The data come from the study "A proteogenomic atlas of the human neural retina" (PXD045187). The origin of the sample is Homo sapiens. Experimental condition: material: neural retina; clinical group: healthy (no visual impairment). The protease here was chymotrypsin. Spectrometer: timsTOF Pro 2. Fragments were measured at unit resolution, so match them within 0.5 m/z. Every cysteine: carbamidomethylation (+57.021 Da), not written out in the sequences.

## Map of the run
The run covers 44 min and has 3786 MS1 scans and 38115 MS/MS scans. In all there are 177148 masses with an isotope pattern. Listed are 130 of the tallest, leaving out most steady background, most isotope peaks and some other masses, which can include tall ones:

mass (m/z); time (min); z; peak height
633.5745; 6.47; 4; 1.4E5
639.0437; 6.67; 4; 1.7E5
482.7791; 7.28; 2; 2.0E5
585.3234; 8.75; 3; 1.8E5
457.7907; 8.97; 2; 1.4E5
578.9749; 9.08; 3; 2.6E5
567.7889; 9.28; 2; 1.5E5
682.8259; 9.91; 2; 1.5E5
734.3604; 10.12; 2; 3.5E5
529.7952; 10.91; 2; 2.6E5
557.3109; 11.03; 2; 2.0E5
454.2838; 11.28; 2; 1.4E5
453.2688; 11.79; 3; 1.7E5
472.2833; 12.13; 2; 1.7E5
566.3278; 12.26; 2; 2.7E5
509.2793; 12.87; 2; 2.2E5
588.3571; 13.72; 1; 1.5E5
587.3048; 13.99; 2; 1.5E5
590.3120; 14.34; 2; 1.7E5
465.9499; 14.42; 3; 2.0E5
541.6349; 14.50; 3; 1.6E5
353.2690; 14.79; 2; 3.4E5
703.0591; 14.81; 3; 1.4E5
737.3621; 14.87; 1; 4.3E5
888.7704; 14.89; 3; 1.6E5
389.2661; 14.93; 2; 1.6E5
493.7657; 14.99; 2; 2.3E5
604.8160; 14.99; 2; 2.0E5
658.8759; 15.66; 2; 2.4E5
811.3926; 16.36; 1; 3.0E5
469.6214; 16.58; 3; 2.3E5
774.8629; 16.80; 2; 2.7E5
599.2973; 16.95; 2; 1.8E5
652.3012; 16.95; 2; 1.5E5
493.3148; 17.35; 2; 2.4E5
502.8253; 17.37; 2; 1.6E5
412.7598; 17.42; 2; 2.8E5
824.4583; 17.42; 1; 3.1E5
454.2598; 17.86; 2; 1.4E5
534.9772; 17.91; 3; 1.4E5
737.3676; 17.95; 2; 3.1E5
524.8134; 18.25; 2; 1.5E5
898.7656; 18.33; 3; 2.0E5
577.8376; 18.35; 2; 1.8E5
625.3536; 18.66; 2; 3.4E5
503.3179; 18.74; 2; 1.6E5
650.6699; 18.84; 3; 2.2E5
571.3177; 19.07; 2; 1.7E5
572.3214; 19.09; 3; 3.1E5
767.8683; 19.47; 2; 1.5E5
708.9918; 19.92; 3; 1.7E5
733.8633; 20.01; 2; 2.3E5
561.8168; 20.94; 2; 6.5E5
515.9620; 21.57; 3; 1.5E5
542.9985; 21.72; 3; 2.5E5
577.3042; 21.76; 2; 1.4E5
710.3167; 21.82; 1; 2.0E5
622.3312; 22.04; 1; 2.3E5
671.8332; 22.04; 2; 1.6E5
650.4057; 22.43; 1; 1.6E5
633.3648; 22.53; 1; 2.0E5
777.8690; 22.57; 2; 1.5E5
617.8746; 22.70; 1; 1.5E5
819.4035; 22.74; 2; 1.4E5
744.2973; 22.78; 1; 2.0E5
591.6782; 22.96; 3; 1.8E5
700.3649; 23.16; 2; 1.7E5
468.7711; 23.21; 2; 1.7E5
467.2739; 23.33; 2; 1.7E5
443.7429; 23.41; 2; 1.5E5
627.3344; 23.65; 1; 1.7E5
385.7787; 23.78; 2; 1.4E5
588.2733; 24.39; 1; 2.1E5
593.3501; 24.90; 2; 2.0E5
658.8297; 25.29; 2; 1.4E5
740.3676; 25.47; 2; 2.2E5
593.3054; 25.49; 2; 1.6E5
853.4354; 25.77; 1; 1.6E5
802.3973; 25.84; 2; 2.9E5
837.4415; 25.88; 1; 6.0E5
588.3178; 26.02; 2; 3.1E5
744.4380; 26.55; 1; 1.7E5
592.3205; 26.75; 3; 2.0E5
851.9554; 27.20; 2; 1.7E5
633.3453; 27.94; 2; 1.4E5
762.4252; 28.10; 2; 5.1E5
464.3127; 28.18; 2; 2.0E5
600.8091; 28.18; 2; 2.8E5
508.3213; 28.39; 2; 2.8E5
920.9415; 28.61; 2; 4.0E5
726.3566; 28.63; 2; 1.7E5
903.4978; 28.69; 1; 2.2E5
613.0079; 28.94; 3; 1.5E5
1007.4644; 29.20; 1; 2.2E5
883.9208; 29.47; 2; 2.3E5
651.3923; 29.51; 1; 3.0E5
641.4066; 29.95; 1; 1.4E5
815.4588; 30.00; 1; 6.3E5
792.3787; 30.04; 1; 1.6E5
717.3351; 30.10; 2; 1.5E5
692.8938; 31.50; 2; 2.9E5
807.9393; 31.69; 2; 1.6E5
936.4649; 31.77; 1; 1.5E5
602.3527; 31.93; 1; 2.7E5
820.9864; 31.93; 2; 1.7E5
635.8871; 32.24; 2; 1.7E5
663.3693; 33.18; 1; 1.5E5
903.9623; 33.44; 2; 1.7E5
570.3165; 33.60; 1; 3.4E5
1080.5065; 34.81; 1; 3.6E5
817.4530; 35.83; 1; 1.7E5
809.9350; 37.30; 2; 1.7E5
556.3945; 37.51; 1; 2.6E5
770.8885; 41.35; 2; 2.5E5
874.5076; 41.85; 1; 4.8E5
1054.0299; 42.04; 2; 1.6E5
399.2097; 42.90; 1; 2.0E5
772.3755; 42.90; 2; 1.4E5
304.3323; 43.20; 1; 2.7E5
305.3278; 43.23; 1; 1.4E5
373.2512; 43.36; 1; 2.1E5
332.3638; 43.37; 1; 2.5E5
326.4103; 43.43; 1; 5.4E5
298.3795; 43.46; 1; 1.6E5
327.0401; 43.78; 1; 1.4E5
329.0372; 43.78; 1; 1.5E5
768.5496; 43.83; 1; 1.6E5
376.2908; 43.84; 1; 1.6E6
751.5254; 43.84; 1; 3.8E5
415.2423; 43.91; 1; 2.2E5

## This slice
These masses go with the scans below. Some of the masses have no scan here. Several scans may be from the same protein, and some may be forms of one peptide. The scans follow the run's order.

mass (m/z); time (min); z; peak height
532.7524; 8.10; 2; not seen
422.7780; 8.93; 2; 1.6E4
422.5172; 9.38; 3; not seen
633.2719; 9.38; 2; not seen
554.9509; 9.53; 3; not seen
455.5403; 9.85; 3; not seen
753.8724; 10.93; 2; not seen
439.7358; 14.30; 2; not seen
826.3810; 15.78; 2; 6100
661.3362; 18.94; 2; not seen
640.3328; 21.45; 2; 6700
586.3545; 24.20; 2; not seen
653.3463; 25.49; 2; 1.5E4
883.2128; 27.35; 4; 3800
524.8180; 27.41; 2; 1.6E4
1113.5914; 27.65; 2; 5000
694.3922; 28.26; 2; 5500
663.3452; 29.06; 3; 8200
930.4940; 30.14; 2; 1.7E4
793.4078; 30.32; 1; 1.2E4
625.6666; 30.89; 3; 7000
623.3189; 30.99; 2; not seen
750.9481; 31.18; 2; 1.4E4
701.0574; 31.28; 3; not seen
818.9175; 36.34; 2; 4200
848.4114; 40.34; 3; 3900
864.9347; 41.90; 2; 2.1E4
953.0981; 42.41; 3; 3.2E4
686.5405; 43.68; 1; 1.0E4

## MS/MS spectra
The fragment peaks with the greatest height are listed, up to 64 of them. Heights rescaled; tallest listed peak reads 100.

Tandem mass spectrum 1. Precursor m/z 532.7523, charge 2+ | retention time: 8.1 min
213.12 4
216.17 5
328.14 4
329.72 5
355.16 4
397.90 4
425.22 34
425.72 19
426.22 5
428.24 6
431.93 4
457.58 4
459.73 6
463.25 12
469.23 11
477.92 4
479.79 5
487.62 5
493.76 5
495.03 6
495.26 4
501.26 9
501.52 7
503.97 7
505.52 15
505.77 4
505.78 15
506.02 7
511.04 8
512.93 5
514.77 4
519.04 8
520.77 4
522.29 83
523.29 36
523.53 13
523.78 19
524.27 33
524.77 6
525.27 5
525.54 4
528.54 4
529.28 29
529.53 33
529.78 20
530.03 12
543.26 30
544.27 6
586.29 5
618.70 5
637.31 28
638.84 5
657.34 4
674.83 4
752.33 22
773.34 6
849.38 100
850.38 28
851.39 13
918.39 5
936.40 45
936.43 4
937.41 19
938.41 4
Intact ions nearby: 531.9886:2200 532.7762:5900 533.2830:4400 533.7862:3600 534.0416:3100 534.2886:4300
Fragment annotation: 425.22 = y3, 522.29 = y4, 637.31 = y5, 752.33 = y6, 849.38 = y7, 936.40 = y8, 216.17 = b2, 428.24 = b4, 543.26 = b5, 918.39 = y8-H2O, 523.78 = parent-H2O^2, 523.29 = y4+i, 544.27 = b5+i, 850.38 = y7+i
Leading candidate: KSPDDPSRY
Assignment confidence: 99%
From: Alpha-enolase (ENO1, P06733)

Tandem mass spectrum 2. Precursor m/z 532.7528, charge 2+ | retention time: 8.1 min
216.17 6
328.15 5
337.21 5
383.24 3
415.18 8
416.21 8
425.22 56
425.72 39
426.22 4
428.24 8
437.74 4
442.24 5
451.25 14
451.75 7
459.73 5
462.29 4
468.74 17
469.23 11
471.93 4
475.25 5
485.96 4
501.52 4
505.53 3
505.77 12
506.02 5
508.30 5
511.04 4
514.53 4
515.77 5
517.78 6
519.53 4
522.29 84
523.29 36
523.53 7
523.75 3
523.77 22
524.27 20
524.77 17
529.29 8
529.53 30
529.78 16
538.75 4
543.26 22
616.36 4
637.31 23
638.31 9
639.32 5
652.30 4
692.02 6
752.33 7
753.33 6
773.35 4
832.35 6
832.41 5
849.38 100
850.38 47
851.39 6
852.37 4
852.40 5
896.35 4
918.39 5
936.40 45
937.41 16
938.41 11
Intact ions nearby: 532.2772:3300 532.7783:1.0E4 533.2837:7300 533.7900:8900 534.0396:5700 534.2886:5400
Same precursor as scan 1 and at about the same time. Recurring here: scan 1's b4, b5, y3, y4, y5, y6, y7 and y8.
Fragment annotation: 425.22 = y3, 522.29 = y4, 637.31 = y5, 752.33 = y6, 849.38 = y7, 936.40 = y8, 468.74 = y8^2, 216.17 = b2, 428.24 = b4, 543.26 = b5, 832.35 = y7-NH3, 416.21 = y7-H2O^2, 918.39 = y8-H2O, 523.77 = parent-H2O^2, 523.29 = y4+i, 638.31 = y5+i, 850.38 = y7+i, 937.41 = y8+i
Leading candidate: KSPDDPSRY
Assignment confidence: 99%
From: Alpha-enolase (ENO1, P06733)

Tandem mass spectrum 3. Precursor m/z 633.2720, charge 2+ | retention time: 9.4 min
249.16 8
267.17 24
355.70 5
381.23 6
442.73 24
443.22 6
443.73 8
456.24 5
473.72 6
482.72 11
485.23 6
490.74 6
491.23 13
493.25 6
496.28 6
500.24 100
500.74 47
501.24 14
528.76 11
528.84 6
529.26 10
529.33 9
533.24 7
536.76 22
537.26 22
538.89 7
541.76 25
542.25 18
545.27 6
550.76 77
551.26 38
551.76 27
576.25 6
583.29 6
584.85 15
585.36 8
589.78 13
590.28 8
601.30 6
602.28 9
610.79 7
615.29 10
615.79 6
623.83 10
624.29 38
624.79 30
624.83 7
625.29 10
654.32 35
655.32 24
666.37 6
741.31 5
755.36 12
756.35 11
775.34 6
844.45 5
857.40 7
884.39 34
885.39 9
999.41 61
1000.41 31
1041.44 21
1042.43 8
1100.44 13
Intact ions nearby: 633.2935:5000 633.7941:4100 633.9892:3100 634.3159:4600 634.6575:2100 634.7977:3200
Fragment annotation: 267.17 = y2, 741.31 = y6, 885.39 = y8, 1041.44 = y9, 589.78 = y10^2, 381.23 = b3, 654.32 = b6, 755.36 = b7, 884.39 = b8, 442.73 = b8^2, 999.41 = b9, 500.24 = b9^2, 1100.44 = b10, 550.76 = b10^2, 249.16 = y2-H2O, 493.25 = y4-H2O, 624.29 = parent-H2O^2, 1000.41 = b9+i, 1042.43 = y9+i
Leading candidate: SHRSGETEDTF
Assignment confidence: 99%
From: Alpha-enolase (ENO1, P06733) (or a close relative)

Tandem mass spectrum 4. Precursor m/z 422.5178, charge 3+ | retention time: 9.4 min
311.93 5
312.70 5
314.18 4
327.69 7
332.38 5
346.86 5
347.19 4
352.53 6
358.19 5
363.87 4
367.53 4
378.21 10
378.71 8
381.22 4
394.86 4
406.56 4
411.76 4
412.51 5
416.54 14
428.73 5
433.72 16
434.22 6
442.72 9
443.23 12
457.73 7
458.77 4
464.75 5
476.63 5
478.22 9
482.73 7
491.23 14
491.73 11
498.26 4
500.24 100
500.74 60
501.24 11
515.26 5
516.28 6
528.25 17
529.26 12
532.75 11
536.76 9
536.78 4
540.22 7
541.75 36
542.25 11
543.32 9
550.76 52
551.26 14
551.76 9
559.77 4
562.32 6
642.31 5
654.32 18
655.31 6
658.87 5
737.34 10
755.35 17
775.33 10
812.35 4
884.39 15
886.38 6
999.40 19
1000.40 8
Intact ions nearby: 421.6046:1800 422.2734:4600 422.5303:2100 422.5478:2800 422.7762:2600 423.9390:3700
The same neutral mass as scan 3, at another charge and at about the same time. Shared peaks include scan 3's b3, b6, b7, b8, b8^2, b9, b9^2 and b10^2.
Fragment annotation: 381.22 = b3, 654.32 = b6, 327.69 = b6^2, 755.35 = b7, 378.21 = b7^2, 884.39 = b8, 442.72 = b8^2, 999.40 = b9, 500.24 = b9^2, 550.76 = b10^2, 737.34 = b7-H2O, 433.72 = b8-H2O^2, 491.23 = b9-H2O^2, 541.75 = b10-H2O^2, 416.54 = parent-H2O^3, 655.31 = b6+i, 1000.40 = b9+i
Leading candidate: SHRSGETEDTF
Assignment confidence: 99%
From: Alpha-enolase (ENO1, P06733) (or a close relative)

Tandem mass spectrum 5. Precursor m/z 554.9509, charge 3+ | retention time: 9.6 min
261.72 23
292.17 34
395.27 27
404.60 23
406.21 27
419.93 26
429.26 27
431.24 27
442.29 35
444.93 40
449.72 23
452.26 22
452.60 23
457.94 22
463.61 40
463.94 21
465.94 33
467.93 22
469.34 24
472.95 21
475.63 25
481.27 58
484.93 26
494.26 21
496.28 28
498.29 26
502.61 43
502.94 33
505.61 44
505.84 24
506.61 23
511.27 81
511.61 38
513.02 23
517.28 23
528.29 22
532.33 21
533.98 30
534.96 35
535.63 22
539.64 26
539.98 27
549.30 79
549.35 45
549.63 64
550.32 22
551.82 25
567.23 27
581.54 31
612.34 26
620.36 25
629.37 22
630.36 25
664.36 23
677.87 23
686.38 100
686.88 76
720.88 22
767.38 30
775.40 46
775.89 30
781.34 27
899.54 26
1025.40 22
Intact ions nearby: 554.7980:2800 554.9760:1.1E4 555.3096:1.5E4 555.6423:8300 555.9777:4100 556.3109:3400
Fragment annotation: 292.17 = y2, 406.21 = y3, 781.34 = y6, 513.02 = y8^2, 502.94 = y13^3, 469.34 = b4, 505.84 = b9^2, 629.37 = b11^2, 686.38 = b12^2, 511.27 = b13^3
Leading candidate: RIAKAVNEKSCNCL
Assignment confidence: 99%
From: Alpha-enolase (ENO1, P06733)

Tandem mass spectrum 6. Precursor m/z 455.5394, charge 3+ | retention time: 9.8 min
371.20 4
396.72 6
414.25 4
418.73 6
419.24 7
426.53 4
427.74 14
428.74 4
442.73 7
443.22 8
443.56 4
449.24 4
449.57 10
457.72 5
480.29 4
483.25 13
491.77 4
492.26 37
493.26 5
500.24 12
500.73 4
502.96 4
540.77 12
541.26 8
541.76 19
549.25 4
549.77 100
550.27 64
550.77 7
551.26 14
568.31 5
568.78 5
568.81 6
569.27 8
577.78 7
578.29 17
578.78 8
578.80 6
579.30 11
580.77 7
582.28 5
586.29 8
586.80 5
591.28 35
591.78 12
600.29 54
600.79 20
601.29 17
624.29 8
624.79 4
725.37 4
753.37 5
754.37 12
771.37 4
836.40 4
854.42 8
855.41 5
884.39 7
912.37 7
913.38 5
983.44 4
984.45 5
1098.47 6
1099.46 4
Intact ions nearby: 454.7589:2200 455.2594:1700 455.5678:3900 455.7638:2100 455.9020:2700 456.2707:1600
Relative to scan 4, this peptide measures about 99.06 Da heavier. Shifted by that mass, divided by the ion's charge: scan 4's b3 to 480.29 (b4 here), b6 to 753.37 (b7 here), b7 to 854.42 (b8 here), b7^2 to 427.74 (b8^2 here), b8 to 983.44 (b9 here).
Fragment annotation: 480.29 = b4, 624.29 = b6, 753.37 = b7, 854.42 = b8, 427.74 = b8^2, 983.44 = b9, 492.26 = b9^2, 1098.47 = b10, 549.77 = b10^2, 600.29 = b11^2, 549.25 = b5-H2O, 483.25 = b9-H2O^2, 540.77 = b10-H2O^2, 591.28 = b11-H2O^2, 449.57 = parent-H2O^3, 855.41 = b8+i, 1099.46 = b10+i
Leading candidate: VSHRSGETEDTF
Assignment confidence: 99%
From: Alpha-enolase (ENO1, P06733) (or a close relative)

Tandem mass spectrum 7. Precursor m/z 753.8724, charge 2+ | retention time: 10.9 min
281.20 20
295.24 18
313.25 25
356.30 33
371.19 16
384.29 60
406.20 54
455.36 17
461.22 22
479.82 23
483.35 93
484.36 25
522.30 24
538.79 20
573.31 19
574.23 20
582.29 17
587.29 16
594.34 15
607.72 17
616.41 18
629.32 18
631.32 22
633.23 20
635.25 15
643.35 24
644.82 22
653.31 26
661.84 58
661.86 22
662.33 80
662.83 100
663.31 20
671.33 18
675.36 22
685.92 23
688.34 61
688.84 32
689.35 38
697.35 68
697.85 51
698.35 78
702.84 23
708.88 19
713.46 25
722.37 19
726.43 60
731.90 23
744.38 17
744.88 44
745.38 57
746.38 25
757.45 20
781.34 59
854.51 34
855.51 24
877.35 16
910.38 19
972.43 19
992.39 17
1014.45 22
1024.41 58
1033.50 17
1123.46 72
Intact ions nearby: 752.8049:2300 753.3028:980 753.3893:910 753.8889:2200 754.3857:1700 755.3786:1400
Compared with scan 5, the neutral mass is about 156.10 Da lighter. Recurring here: scan 5's y3 and y6. Shifted by that mass: scan 5's b4 to 313.25 (b3 here).
Fragment annotation: 406.20 = y3, 653.31 = y5, 781.34 = y6, 910.38 = y7, 1024.41 = y8, 1123.46 = y9, 661.84 = y11^2, 697.35 = y12^2, 313.25 = b3, 384.29 = b4, 483.35 = b5, 726.43 = b7, 854.51 = b8, 635.25 = y5-H2O, 295.24 = b3-H2O, 356.30 = a4, 455.36 = a5, 688.34 = b12^2 or y12-H2O^2, 744.88 = parent-H2O^2, 484.36 = b5+i, 855.51 = b8+i
Leading candidate: IAKAVNEKSCNCL
Assignment confidence: 99%
From: Alpha-enolase (ENO1, P06733)

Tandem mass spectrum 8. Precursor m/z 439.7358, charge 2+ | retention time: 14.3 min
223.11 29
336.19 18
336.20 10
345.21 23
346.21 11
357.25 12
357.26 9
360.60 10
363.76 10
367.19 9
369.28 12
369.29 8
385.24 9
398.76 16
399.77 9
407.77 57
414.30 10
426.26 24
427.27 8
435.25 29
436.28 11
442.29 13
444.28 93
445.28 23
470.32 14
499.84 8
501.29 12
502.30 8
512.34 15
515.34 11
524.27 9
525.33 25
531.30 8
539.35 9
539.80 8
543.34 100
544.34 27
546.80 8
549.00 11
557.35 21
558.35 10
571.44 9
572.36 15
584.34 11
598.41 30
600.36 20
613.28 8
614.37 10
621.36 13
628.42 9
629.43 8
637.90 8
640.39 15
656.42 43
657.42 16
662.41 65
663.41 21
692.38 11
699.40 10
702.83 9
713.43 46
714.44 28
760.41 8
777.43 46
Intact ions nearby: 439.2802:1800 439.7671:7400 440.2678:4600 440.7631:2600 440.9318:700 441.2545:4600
Fragment annotation: 223.11 = y2, 336.19 = y3, 435.25 = y4, 662.41 = y6, 777.43 = y7, 345.21 = b3, 444.28 = b4, 543.34 = b5, 656.42 = b6, 713.43 = b7, 760.41 = y7-NH3, 426.26 = b4-H2O, 525.33 = b5-H2O, 436.28 = y4+i, 445.28 = b4+i, 544.34 = b5+i, 657.42 = b6+i, 663.41 = y6+i
Leading candidate: TDKVVIGM[Oxidation]
Assignment confidence: 99%
From: Alpha-enolase (ENO1, P06733)

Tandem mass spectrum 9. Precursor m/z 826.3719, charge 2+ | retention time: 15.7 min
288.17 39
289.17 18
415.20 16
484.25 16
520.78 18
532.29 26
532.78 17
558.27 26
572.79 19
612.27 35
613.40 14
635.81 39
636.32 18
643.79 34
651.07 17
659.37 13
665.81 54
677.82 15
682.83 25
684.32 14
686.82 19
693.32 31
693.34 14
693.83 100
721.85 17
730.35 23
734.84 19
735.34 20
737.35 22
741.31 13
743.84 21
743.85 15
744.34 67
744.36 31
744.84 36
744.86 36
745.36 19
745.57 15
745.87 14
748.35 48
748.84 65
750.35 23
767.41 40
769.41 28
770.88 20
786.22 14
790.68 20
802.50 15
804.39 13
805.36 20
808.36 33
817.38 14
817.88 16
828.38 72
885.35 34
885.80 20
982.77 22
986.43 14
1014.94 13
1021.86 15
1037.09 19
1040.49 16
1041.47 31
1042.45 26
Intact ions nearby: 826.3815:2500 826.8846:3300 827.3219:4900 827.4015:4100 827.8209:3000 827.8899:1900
Compared with scan 6, the neutral mass is about 287.13 Da heavier. Shifted by that mass, divided by the ion's charge: that scan's b4 to 767.41 (b7 here), b7 to 1040.49 (b10 here), b9^2 to 635.81 (b12^2 here), b10^2 to 693.32 (b13^2 here).
Fragment annotation: 612.27 = y5, 741.31 = y6, 885.35 = y8, 1041.47 = y9, 682.83 = y12^2, 748.35 = y13^2, 288.17 = b3, 767.41 = b7, 1040.49 = b10, 635.81 = b12^2, 693.32 = b13^2, 750.35 = b7-NH3, 817.38 = parent-H2O^2, 613.40 = y5+i
Leading candidate: GVMVSHRSGETEDTF
Assignment confidence: 99%
From: Alpha-enolase (ENO1, P06733) (or a close relative)

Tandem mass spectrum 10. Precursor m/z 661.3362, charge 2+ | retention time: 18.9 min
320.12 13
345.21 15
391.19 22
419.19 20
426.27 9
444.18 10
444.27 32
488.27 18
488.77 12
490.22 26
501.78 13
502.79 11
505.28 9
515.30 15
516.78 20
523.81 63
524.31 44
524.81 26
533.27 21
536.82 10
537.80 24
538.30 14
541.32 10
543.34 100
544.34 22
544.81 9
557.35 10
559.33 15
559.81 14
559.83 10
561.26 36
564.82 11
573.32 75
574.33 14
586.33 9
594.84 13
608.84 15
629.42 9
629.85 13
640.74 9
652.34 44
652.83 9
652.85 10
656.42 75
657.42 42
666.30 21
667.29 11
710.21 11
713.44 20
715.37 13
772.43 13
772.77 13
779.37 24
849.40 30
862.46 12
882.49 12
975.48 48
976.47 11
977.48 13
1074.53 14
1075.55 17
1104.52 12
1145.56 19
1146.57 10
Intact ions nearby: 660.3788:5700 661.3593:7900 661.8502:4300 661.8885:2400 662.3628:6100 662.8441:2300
Relative to scan 8, the neutral mass is about 443.20 Da heavier. The peaks in common include that scan's b3, b4, b5, b6 and b7. Shifted by that mass: scan 8's y2 to 666.30 (y7 here), y3 to 779.37 (y8 here).
Fragment annotation: 666.30 = y7, 779.37 = y8, 977.48 = y10, 345.21 = b3, 444.27 = b4, 543.34 = b5, 656.42 = b6, 713.44 = b7, 975.48 = b9, 1074.53 = b10, 1145.56 = b11, 573.32 = b11^2, 426.27 = b4-H2O, 515.30 = a5, 652.34 = parent-H2O^2, 544.34 = b5+i, 657.42 = b6+i, 667.29 = y7+i, 976.47 = b9+i, 1146.57 = b11+i
Leading candidate: TDKVVIGM[Oxidation]DVAAS
Assignment confidence: 99%
From: Alpha-enolase (ENO1, P06733)

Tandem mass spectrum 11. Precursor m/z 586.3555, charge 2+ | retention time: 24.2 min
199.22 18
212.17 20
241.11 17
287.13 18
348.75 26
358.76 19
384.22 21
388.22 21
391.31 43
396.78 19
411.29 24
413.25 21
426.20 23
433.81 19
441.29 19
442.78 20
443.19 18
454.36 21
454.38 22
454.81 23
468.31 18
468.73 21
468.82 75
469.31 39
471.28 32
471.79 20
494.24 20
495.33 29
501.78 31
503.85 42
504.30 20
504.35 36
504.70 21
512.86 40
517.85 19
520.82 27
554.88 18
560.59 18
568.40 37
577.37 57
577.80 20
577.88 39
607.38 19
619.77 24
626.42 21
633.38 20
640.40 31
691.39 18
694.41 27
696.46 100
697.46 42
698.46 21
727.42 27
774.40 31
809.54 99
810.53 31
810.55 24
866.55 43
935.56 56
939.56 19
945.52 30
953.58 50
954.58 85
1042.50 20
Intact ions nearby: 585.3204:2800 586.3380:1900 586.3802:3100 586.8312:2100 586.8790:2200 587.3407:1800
Fragment annotation: 945.52 = y9, 454.38 = b4, 568.40 = b5, 696.46 = b6, 809.54 = b7, 866.55 = b8, 953.58 = b9, 935.56 = b9-H2O, 199.22 = a2, 577.37 = parent-H2O^2, 697.46 = b6+i, 810.53 = b7+i
Leading candidate: LLKVNQIGSVT
Assignment confidence: 99%
From: Alpha-enolase (ENO1, P06733) (or a close relative)

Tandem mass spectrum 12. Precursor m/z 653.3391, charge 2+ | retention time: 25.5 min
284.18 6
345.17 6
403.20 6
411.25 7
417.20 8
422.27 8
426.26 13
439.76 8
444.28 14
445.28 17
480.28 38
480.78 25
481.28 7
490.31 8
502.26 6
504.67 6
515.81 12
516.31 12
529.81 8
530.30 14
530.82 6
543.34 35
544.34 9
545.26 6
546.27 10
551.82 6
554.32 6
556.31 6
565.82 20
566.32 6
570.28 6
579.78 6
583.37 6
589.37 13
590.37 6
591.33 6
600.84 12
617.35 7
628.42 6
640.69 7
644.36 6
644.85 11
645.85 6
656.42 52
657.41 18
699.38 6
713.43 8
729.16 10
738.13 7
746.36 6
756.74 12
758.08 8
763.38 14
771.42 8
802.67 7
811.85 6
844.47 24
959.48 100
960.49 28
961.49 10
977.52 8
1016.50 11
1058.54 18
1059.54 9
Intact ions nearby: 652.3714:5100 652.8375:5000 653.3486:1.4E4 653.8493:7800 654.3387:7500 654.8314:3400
Against scan 10, the neutral mass is about 15.99 Da lighter. The peaks in common include scan 10's b3, b4, b5, b6 and b7. Moved by the same mass: that scan's b9 to 959.48, b10 to 1058.54, y8 to 763.38, y10 to 961.49.
Fragment annotation: 763.38 = y8, 961.49 = y10, 345.17 = b3, 444.28 = b4, 543.34 = b5, 656.42 = b6, 713.43 = b7, 844.47 = b8, 959.48 = b9, 480.28 = b9^2, 1058.54 = b10, 529.81 = b10^2, 600.84 = b12^2, 426.26 = b4-H2O, 628.42 = a6, 644.36 = parent-H2O^2, 544.34 = b5+i, 657.41 = b6+i, 960.49 = b9+i, 1059.54 = b10+i
Leading candidate: TDKVVIGMDVAAS
Assignment confidence: 99%
From: Alpha-enolase (ENO1, P06733)

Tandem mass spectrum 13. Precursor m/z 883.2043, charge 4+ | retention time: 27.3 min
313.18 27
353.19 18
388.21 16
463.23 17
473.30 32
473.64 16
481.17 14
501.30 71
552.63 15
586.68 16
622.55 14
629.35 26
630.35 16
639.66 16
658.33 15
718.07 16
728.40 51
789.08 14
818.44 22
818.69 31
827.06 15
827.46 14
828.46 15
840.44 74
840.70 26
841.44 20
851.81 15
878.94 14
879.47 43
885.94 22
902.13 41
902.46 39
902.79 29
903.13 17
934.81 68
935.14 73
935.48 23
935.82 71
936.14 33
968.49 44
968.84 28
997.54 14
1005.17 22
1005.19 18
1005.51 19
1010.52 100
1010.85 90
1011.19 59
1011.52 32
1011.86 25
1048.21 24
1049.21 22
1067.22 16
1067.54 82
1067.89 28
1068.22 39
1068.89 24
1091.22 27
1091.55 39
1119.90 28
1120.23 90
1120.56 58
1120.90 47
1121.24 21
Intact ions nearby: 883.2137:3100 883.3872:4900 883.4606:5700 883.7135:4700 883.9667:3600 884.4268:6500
Fragment annotation: 902.13 = y24^3, 1010.85 = y27^3, 1067.54 = y29^3, 1091.22 = y30^3, 1120.23 = y31^3, 388.21 = b5, 501.30 = b6, 629.35 = b7, 728.40 = b8, 827.46 = b9, 313.18 = b4-H2O, 934.81 = b19^2 or y25^3, 878.94 = parent-H2O^4
Leading candidate: TASAGIQVVGDDLTVTNPKRIAKAVNEKSCNCL
Assignment confidence: 90%
From: Alpha-enolase (ENO1, P06733)

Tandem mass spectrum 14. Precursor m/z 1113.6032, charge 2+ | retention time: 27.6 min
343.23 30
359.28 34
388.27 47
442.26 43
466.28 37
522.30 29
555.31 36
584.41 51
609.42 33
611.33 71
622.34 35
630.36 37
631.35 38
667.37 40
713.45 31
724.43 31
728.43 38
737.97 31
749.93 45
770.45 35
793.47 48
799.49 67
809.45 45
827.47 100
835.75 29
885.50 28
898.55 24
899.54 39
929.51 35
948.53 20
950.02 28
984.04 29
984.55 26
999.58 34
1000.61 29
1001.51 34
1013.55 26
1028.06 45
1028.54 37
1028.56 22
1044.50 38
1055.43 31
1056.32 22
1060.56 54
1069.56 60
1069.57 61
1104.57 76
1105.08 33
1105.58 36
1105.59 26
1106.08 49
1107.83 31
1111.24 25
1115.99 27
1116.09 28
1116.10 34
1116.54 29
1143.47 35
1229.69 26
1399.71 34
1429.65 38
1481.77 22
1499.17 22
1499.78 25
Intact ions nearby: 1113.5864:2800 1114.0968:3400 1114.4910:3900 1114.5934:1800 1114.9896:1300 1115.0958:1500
Compared with scan 13, this peptide measures about 1303.60 Da lighter. Shared peaks include that scan's b5, b8 and b9.
Fragment annotation: 359.28 = y3, 584.41 = y5, 799.49 = y7, 898.55 = y8, 999.58 = y9, 1399.71 = y13, 749.93 = y14^2, 948.53 = y18^2, 984.04 = y19^2, 388.27 = b5, 728.43 = b8, 827.47 = b9, 1481.77 = y14-NH3, 611.33 = b7-H2O, 809.45 = b9-H2O, 1104.57 = parent-H2O^2
Leading candidate: TASAGIQVVGDDLTVTNPKRIA
Assignment confidence: 99%
From: Alpha-enolase (ENO1, P06733)

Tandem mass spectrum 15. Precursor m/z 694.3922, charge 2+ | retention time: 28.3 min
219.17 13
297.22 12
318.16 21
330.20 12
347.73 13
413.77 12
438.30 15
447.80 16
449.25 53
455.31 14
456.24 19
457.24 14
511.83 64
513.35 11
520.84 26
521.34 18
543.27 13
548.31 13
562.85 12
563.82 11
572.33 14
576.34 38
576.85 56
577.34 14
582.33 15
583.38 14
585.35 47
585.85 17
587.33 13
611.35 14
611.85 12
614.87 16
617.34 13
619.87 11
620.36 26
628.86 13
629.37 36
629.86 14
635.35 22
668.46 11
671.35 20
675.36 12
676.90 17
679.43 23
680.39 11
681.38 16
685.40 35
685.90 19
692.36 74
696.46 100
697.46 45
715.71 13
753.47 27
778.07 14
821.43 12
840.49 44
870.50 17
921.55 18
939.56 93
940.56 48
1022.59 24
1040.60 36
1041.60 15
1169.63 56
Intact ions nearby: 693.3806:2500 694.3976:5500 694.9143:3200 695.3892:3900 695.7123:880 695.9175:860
Fragment annotation: 219.17 = y2, 449.25 = y4, 548.31 = y5, 635.35 = y6, 692.36 = y7, 455.31 = b4, 583.38 = b5, 696.46 = b6, 753.47 = b7, 840.49 = b8, 939.56 = b9, 1040.60 = b10, 1169.63 = b11, 585.35 = b11^2, 330.20 = y3-H2O, 617.34 = y6-H2O, 438.30 = b4-NH3, 679.43 = b6-NH3, 921.55 = b9-H2O, 1022.59 = b10-H2O, 668.46 = a6, 628.86 = b12^2 or y12-H2O^2, 685.40 = parent-H2O^2, 680.39 = b6-NH3+i, 697.46 = b6+i, 940.56 = b9+i, 1041.60 = b10+i
Leading candidate: LKVNQIGSVTESL
Assignment confidence: 50%
Next best: LKVNQIGSVTESI (prob. 50%)
From: Alpha-enolase (ENO1, P06733) (or a close relative)

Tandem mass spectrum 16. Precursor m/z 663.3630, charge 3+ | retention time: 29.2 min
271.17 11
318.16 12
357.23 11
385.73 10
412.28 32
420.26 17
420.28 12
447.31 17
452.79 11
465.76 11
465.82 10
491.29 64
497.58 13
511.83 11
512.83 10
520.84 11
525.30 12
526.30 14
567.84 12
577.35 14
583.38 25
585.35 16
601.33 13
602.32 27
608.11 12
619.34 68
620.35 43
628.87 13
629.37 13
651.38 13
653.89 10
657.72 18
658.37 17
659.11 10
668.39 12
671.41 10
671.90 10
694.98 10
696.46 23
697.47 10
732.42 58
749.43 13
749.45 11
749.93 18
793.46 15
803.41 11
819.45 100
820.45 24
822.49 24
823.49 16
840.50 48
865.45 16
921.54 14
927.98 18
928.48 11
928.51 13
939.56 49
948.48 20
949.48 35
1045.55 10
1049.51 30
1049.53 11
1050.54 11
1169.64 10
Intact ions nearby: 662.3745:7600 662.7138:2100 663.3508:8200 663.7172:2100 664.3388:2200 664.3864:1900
Fragment annotation: 420.26 = y3, 491.29 = y4, 619.34 = y5, 732.42 = y6, 819.45 = y7, 948.48 = y8, 1049.51 = y9, 525.30 = y9^2, 583.38 = b5, 696.46 = b6, 840.50 = b8, 939.56 = b9, 520.84 = b10^2, 1169.64 = b11, 585.35 = b11^2, 628.87 = b12^2, 749.43 = b14^2, 601.33 = y5-H2O, 602.32 = y5-NH3, 822.49 = b8-H2O, 921.54 = b9-H2O, 511.83 = b10-H2O^2, 657.72 = parent-H2O^3, 697.47 = b6+i, 820.45 = y7+i
Leading candidate: LKVNQIGSVTESIQACKL
Assignment confidence: 50%
Next best: LKVNQIGSVTESLQACKL (prob. 50%)
From: Alpha-enolase (ENO1, P06733) (or a close relative)

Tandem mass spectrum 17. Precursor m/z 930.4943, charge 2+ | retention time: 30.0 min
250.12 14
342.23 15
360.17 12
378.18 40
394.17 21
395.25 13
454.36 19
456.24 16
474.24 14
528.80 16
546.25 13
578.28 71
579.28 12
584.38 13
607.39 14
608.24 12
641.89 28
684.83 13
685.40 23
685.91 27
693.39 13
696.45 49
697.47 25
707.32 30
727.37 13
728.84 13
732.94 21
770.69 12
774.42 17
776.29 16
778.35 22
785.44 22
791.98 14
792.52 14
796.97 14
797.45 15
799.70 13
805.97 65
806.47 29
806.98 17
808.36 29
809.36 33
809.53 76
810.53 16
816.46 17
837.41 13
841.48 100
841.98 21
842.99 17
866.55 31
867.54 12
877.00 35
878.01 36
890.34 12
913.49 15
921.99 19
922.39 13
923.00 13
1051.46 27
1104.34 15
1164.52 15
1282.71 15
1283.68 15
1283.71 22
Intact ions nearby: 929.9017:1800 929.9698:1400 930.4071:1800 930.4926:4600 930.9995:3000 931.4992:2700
Fragment annotation: 250.12 = y2, 378.18 = y3, 578.28 = y5, 707.32 = y6, 808.36 = y7, 1051.46 = y10, 1164.52 = y11, 454.36 = b4, 696.45 = b6, 809.53 = b7, 866.55 = b8, 1282.71 = b12, 805.97 = b15^2, 841.48 = b16^2, 360.17 = y3-H2O, 474.24 = y4-NH3, 792.52 = b7-NH3, 579.28 = y5+i, 697.47 = b6+i, 810.53 = b7+i, 867.54 = b8+i, 1283.68 = b12+i
Leading candidate: LLKVNQIGSVTESIQAC
Assignment confidence: 50%
Next best: LLKVNQIGSVTESLQAC (prob. 50%)
From: Alpha-enolase (ENO1, P06733) (or a close relative)

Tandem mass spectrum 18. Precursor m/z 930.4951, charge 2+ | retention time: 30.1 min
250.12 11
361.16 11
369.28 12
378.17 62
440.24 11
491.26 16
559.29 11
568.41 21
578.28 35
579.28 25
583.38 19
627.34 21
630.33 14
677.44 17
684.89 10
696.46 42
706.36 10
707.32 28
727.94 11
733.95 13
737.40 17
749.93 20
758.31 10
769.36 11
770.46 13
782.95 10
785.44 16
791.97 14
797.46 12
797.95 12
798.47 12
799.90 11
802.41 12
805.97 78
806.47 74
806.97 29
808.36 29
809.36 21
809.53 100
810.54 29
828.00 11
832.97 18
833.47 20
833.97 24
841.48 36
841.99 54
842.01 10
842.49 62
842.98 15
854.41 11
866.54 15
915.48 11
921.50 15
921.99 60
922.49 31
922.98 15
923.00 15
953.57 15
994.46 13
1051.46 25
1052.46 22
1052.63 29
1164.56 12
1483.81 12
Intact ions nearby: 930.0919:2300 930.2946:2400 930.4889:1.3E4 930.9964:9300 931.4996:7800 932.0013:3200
Fragment annotation: 250.12 = y2, 378.17 = y3, 491.26 = y4, 578.28 = y5, 707.32 = y6, 808.36 = y7, 994.46 = y9, 1051.46 = y10, 1164.56 = y11, 568.41 = b5, 696.46 = b6, 809.53 = b7, 866.54 = b8, 953.57 = b9, 1052.63 = b10, 805.97 = b15^2, 841.48 = b16^2, 361.16 = y3-NH3, 921.99 = parent-H2O^2, 810.54 = b7+i
Leading candidate: LLKVNQIGSVTESIQAC
Assignment confidence: 50%
Next best: LLKVNQIGSVTESLQAC (prob. 50%)
From: Alpha-enolase (ENO1, P06733) (or a close relative)

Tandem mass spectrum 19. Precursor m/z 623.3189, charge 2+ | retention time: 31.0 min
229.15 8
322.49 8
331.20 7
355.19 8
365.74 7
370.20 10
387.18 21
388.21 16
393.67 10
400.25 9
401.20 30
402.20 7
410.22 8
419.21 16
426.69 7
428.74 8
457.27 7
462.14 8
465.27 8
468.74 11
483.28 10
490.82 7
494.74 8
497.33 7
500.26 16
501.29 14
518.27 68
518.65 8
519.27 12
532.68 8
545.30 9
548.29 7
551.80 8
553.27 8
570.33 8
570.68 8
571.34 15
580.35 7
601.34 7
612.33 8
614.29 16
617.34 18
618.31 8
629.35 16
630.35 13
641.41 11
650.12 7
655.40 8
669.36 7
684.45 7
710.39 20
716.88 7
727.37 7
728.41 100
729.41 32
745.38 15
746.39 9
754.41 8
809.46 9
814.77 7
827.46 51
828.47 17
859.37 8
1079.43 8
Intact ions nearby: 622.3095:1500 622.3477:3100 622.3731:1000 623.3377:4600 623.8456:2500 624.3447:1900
Relative to scan 14, this peptide measures about 980.57 Da lighter. The peaks in common include scan 14's b5, b8 and b9. Shifted by that mass: scan 14's y13 to 419.21 (y4 here).
Fragment annotation: 419.21 = y4, 518.27 = y5, 617.34 = y6, 745.38 = y7, 331.20 = b4, 388.21 = b5, 629.35 = b7, 728.41 = b8, 827.46 = b9, 229.15 = y2-H2O, 401.20 = y4-H2O, 500.26 = y5-H2O, 727.37 = y7-H2O, 370.20 = b5-H2O, 483.28 = b6-H2O, 612.33 = b7-NH3, 710.39 = b8-H2O, 809.46 = b9-H2O, 601.34 = a7, 614.29 = parent-H2O^2, 618.31 = y6+i, 729.41 = b8+i, 746.39 = y7+i, 828.47 = b9+i
Leading candidate: TASAGIQVVGDDL
Assignment confidence: 99%
From: Alpha-enolase (ENO1, P06733)

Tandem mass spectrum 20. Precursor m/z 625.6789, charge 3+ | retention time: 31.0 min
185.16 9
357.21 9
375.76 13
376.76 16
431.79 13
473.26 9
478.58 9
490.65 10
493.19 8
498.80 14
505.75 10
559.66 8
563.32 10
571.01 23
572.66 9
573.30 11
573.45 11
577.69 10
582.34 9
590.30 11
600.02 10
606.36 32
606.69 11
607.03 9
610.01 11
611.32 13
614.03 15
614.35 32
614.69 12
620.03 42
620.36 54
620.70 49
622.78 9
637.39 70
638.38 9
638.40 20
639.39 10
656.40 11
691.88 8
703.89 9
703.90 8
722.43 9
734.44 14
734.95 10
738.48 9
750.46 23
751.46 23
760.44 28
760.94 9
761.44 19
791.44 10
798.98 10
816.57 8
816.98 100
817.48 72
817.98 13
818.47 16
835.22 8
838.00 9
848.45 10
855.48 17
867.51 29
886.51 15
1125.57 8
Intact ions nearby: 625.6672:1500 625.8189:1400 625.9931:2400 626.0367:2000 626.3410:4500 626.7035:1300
Fragment annotation: 493.19 = y4, 637.39 = y6, 750.46 = y7, 375.76 = y7^2, 703.89 = y12^2, 760.44 = y13^2, 816.98 = y14^2, 738.48 = b6, 867.51 = b7, 498.80 = b8^2, 1125.57 = b9, 691.88 = b12^2, 791.44 = b14^2, 855.48 = b15^2, 563.32 = b9^2 or y5-NH3, 638.38 = y6+i
Leading candidate: NQLLRIEEELGSKAKF
Assignment confidence: 99%
From: Alpha-enolase (ENO1, P06733)

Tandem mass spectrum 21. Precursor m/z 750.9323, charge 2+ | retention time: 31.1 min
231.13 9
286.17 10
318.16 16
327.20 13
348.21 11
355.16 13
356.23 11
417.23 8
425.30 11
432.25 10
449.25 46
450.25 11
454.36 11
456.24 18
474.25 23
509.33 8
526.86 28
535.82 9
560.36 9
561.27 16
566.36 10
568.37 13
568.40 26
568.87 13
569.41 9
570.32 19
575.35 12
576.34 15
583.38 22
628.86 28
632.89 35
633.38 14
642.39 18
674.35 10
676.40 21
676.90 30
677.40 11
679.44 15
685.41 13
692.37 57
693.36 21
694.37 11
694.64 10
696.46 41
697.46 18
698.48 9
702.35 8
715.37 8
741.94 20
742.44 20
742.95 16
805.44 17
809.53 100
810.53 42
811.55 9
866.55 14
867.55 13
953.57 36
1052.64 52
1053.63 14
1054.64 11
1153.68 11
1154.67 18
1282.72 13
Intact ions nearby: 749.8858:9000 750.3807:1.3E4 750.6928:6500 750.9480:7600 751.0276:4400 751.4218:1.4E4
Fragment annotation: 348.21 = y3, 449.25 = y4, 692.37 = y7, 805.44 = y8, 694.64 = y13^2, 355.16 = b3, 454.36 = b4, 568.40 = b5, 696.46 = b6, 809.53 = b7, 866.55 = b8, 953.57 = b9, 1052.64 = b10, 1153.68 = b11, 1282.72 = b12, 674.35 = y7-H2O, 679.44 = b6-NH3, 327.20 = a3, 685.41 = b13^2 or y13-H2O^2, 741.94 = parent-H2O^2, 450.25 = y4+i, 693.36 = y7+i, 697.46 = b6+i, 810.53 = b7+i, 1053.63 = b10+i
Leading candidate: LLKVNQIGSVTESL
Assignment confidence: 50%
Next best: LLKVNQIGSVTESI (prob. 50%)
From: Alpha-enolase (ENO1, P06733) (or a close relative)

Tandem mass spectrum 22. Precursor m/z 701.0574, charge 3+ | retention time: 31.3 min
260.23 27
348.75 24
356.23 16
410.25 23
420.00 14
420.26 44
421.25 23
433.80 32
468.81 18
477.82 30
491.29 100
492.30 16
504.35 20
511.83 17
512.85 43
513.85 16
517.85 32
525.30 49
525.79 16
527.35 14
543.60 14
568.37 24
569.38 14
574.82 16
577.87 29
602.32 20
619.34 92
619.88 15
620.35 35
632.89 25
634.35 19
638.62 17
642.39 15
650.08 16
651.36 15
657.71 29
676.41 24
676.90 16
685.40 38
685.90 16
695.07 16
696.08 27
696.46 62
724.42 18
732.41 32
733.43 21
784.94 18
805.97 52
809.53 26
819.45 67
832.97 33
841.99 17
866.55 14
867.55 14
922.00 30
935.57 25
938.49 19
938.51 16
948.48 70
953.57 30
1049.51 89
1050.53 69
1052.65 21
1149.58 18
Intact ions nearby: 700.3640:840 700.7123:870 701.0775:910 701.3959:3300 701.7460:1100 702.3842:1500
Fragment annotation: 260.23 = y2, 420.26 = y3, 491.29 = y4, 619.34 = y5, 732.41 = y6, 819.45 = y7, 410.25 = y7^2, 948.48 = y8, 1049.51 = y9, 525.30 = y9^2, 574.82 = y10^2, 938.49 = y17^2, 568.37 = b5, 696.46 = b6, 348.75 = b6^2, 809.53 = b7, 866.55 = b8, 433.80 = b8^2, 953.57 = b9, 1052.65 = b10, 685.40 = b13^2, 805.97 = b15^2, 602.32 = y5-NH3, 935.57 = b9-H2O, 517.85 = b10-H2O^2, 632.89 = b12-H2O^2, 676.41 = b13-H2O^2, 492.30 = y4+i, 1050.53 = y9+i
Leading candidate: LLKVNQIGSVTESIQACKL
Assignment confidence: 50%
Next best: LLKVNQIGSVTESLQACKL (prob. 50%)
From: Alpha-enolase (ENO1, P06733) (or a close relative)

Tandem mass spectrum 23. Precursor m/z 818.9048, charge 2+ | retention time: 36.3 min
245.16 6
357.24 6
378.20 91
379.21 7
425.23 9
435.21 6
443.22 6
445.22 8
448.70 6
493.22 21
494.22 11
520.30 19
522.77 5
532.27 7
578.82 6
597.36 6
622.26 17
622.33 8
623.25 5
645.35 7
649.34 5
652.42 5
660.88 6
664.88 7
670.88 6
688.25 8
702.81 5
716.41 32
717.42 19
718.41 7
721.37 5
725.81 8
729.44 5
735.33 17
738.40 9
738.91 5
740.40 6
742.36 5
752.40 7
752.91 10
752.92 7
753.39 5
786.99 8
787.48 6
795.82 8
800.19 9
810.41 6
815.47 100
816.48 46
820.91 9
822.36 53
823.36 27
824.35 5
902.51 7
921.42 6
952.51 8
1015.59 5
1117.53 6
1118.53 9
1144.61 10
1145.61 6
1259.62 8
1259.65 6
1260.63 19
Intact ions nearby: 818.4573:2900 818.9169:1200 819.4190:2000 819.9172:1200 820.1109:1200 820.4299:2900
Fragment annotation: 378.20 = y3, 493.22 = y4, 622.26 = y5, 735.33 = y6, 822.36 = y7, 921.42 = y8, 1117.53 = y10, 357.24 = b3, 520.30 = b4, 716.41 = b6, 815.47 = b7, 902.51 = b8, 1015.59 = b9, 1144.61 = b10, 1259.62 = b11, 787.48 = a7, 379.21 = y3+i, 717.42 = b6+i, 816.48 = b7+i, 823.36 = y7+i, 1145.61 = b10+i
Leading candidate: IKDYPVVSIEDPFD
Assignment confidence: 99%
From: Alpha-enolase (ENO1, P06733)

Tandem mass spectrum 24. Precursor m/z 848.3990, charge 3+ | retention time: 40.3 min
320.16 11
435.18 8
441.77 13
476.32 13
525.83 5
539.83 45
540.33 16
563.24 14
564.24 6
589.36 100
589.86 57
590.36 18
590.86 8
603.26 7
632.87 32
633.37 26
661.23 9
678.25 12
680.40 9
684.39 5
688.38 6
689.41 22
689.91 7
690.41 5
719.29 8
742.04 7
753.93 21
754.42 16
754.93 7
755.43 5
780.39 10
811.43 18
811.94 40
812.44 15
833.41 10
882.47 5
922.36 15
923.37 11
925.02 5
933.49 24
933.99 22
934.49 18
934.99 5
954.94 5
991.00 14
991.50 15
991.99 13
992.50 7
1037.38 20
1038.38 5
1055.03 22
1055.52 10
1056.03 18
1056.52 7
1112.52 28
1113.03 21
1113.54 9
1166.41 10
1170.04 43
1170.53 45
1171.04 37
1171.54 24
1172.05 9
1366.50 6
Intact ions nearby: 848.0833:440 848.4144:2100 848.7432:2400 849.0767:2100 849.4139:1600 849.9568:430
Fragment annotation: 320.16 = y2, 435.18 = y3, 563.24 = y4, 678.25 = y5, 922.36 = y7, 1037.38 = y8, 1166.41 = y9, 1366.50 = y11, 476.32 = b4, 719.29 = b6, 882.47 = b7, 441.77 = b7^2, 539.83 = b9^2, 589.36 = b10^2, 632.87 = b11^2, 689.41 = b12^2, 753.93 = b13^2, 811.43 = b14^2, 933.49 = b16^2, 991.50 = b17^2, 1055.03 = b18^2, 1112.52 = b19^2, 1170.53 = b20^2, 680.40 = b12-H2O^2, 661.23 = y5-NH3 or b17^3, 564.24 = y4+i, 923.37 = y7+i, 1038.38 = y8+i
Leading candidate: KSFIKDYPVVSIEDPFDQDDW
Assignment confidence: 99%
From: Alpha-enolase (ENO1, P06733)

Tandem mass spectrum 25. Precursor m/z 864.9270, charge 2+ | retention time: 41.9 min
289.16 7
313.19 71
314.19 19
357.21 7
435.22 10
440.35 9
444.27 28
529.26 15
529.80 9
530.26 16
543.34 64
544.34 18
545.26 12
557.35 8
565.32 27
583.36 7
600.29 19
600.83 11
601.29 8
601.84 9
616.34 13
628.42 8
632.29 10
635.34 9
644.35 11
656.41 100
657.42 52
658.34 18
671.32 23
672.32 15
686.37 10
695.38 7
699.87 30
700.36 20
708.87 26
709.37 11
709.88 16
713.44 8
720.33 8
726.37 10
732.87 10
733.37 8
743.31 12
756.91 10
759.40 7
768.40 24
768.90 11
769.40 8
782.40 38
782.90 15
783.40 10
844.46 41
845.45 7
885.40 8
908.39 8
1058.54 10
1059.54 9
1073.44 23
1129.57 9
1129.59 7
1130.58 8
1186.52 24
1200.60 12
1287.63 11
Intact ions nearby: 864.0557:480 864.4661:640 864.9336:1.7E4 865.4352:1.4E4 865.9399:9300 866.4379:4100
Compared with scan 12, the neutral mass is about 423.18 Da heavier. Shared peaks include scan 12's b4, b5, b6, b7, b8, b10 and b10^2. Moved by the same mass: scan 12's y8 to 1186.52 (y11 here).
Fragment annotation: 313.19 = y2, 529.26 = y4, 600.29 = y5, 671.32 = y6, 885.40 = y8, 1073.44 = y10, 1186.52 = y11, 756.91 = y14^2, 444.27 = b4, 543.34 = b5, 656.41 = b6, 713.44 = b7, 844.46 = b8, 1058.54 = b10, 529.80 = b10^2, 1129.57 = b11, 565.32 = b11^2, 1200.60 = b12, 1287.63 = b13, 782.40 = b15^2, 695.38 = b7-H2O, 628.42 = a6, 544.34 = b5+i, 657.42 = b6+i, 845.45 = b8+i
Leading candidate: TDKVVIGMDVAASEFF
Assignment confidence: 99%
From: Alpha-enolase (ENO1, P06733)

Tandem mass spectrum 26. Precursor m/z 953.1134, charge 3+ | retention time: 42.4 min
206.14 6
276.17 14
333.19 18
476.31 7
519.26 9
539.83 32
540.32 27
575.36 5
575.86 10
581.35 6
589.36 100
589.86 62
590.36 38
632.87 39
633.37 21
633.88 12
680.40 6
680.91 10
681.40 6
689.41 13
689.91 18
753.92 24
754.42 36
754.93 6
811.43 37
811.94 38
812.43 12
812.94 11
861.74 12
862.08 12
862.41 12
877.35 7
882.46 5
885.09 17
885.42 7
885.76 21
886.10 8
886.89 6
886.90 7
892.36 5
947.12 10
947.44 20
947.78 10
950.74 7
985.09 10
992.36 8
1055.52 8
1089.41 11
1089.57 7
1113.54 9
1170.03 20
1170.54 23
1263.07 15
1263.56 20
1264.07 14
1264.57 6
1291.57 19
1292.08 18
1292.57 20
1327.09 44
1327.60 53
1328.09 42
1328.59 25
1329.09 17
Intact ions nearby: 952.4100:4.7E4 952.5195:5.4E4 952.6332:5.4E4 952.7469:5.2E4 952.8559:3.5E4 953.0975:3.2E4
Compared with scan 24, the neutral mass is about 314.14 Da heavier. Recurring here: that scan's b9^2, b10^2, b11^2, b12^2, b13^2, b14^2, b18^2 and b20^2. Shifted by that mass: scan 24's y4 to 877.35 (y7 here), y5 to 992.36 (y8 here).
Fragment annotation: 276.17 = y2, 333.19 = y3, 519.26 = y4, 877.35 = y7, 992.36 = y8, 476.31 = b4, 882.46 = b7, 539.83 = b9^2, 589.36 = b10^2, 632.87 = b11^2, 689.41 = b12^2, 753.92 = b13^2, 811.43 = b14^2, 1055.52 = b18^2, 1170.54 = b20^2, 1263.56 = b21^2, 1291.57 = b22^2, 861.74 = b22^3, 1327.60 = b23^2, 885.09 = b23^3, 680.40 = b12-H2O^2, 947.44 = parent-H2O^3
Leading candidate: KSFIKDYPVVSIEDPFDQDDWGAW
Assignment confidence: 99%
From: Alpha-enolase (ENO1, P06733)

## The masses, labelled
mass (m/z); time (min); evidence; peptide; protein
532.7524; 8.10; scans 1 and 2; KSPDDPSRY; ENO1
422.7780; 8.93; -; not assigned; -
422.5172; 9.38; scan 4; SHRSGETEDTF; ENO1 (or a close relative)
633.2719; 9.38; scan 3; SHRSGETEDTF; ENO1 (or a close relative)
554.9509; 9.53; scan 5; RIAKAVNEKSCNCL; ENO1
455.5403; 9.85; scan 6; VSHRSGETEDTF; ENO1 (or a close relative)
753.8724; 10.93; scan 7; IAKAVNEKSCNCL; ENO1
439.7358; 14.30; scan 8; TDKVVIGM[Oxidation]; ENO1
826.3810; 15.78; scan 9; GVMVSHRSGETEDTF; ENO1 (or a close relative)
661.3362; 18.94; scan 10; TDKVVIGM[Oxidation]DVAAS; ENO1
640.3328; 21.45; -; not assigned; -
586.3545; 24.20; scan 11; LLKVNQIGSVT; ENO1 (or a close relative)
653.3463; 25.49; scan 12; TDKVVIGMDVAAS; ENO1
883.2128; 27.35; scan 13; TASAGIQVVGDDLTVTNPKRIAKAVNEKSCNCL; ENO1
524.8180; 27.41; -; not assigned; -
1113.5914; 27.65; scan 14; TASAGIQVVGDDLTVTNPKRIA; ENO1
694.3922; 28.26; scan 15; LKVNQIGSVTESL (I or L uncertain); ENO1 (or a close relative)
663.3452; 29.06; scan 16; LKVNQIGSVTESIQACKL (I or L uncertain); ENO1 (or a close relative)
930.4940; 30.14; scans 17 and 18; LLKVNQIGSVTESIQAC (I or L uncertain); ENO1 (or a close relative)
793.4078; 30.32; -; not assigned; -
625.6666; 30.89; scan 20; NQLLRIEEELGSKAKF; ENO1
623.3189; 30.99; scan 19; TASAGIQVVGDDL; ENO1
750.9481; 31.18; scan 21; LLKVNQIGSVTESL (I or L uncertain); ENO1 (or a close relative)
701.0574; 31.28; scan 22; LLKVNQIGSVTESIQACKL (I or L uncertain); ENO1 (or a close relative)
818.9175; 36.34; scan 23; IKDYPVVSIEDPFD; ENO1
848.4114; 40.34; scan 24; KSFIKDYPVVSIEDPFDQDDW; ENO1
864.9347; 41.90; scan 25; TDKVVIGMDVAASEFF; ENO1
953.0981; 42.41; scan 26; KSFIKDYPVVSIEDPFDQDDWGAW; ENO1
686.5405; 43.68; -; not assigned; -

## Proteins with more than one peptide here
- Scans 1, 2, 3, 4, 5, 6, 7, 8, 9, 10, 11, 12, 13, 14, 15, 16, 17, 18, 19, 20, 21, 22, 23, 24, 25 and 26: 22 peptides of Alpha-enolase (ENO1, P06733). These scans cover residues 237-252, 262-270, 281-304, 308-359, 366-380 and 408-423 of its 434 residues. 9 of the peptides could also come from a close relative.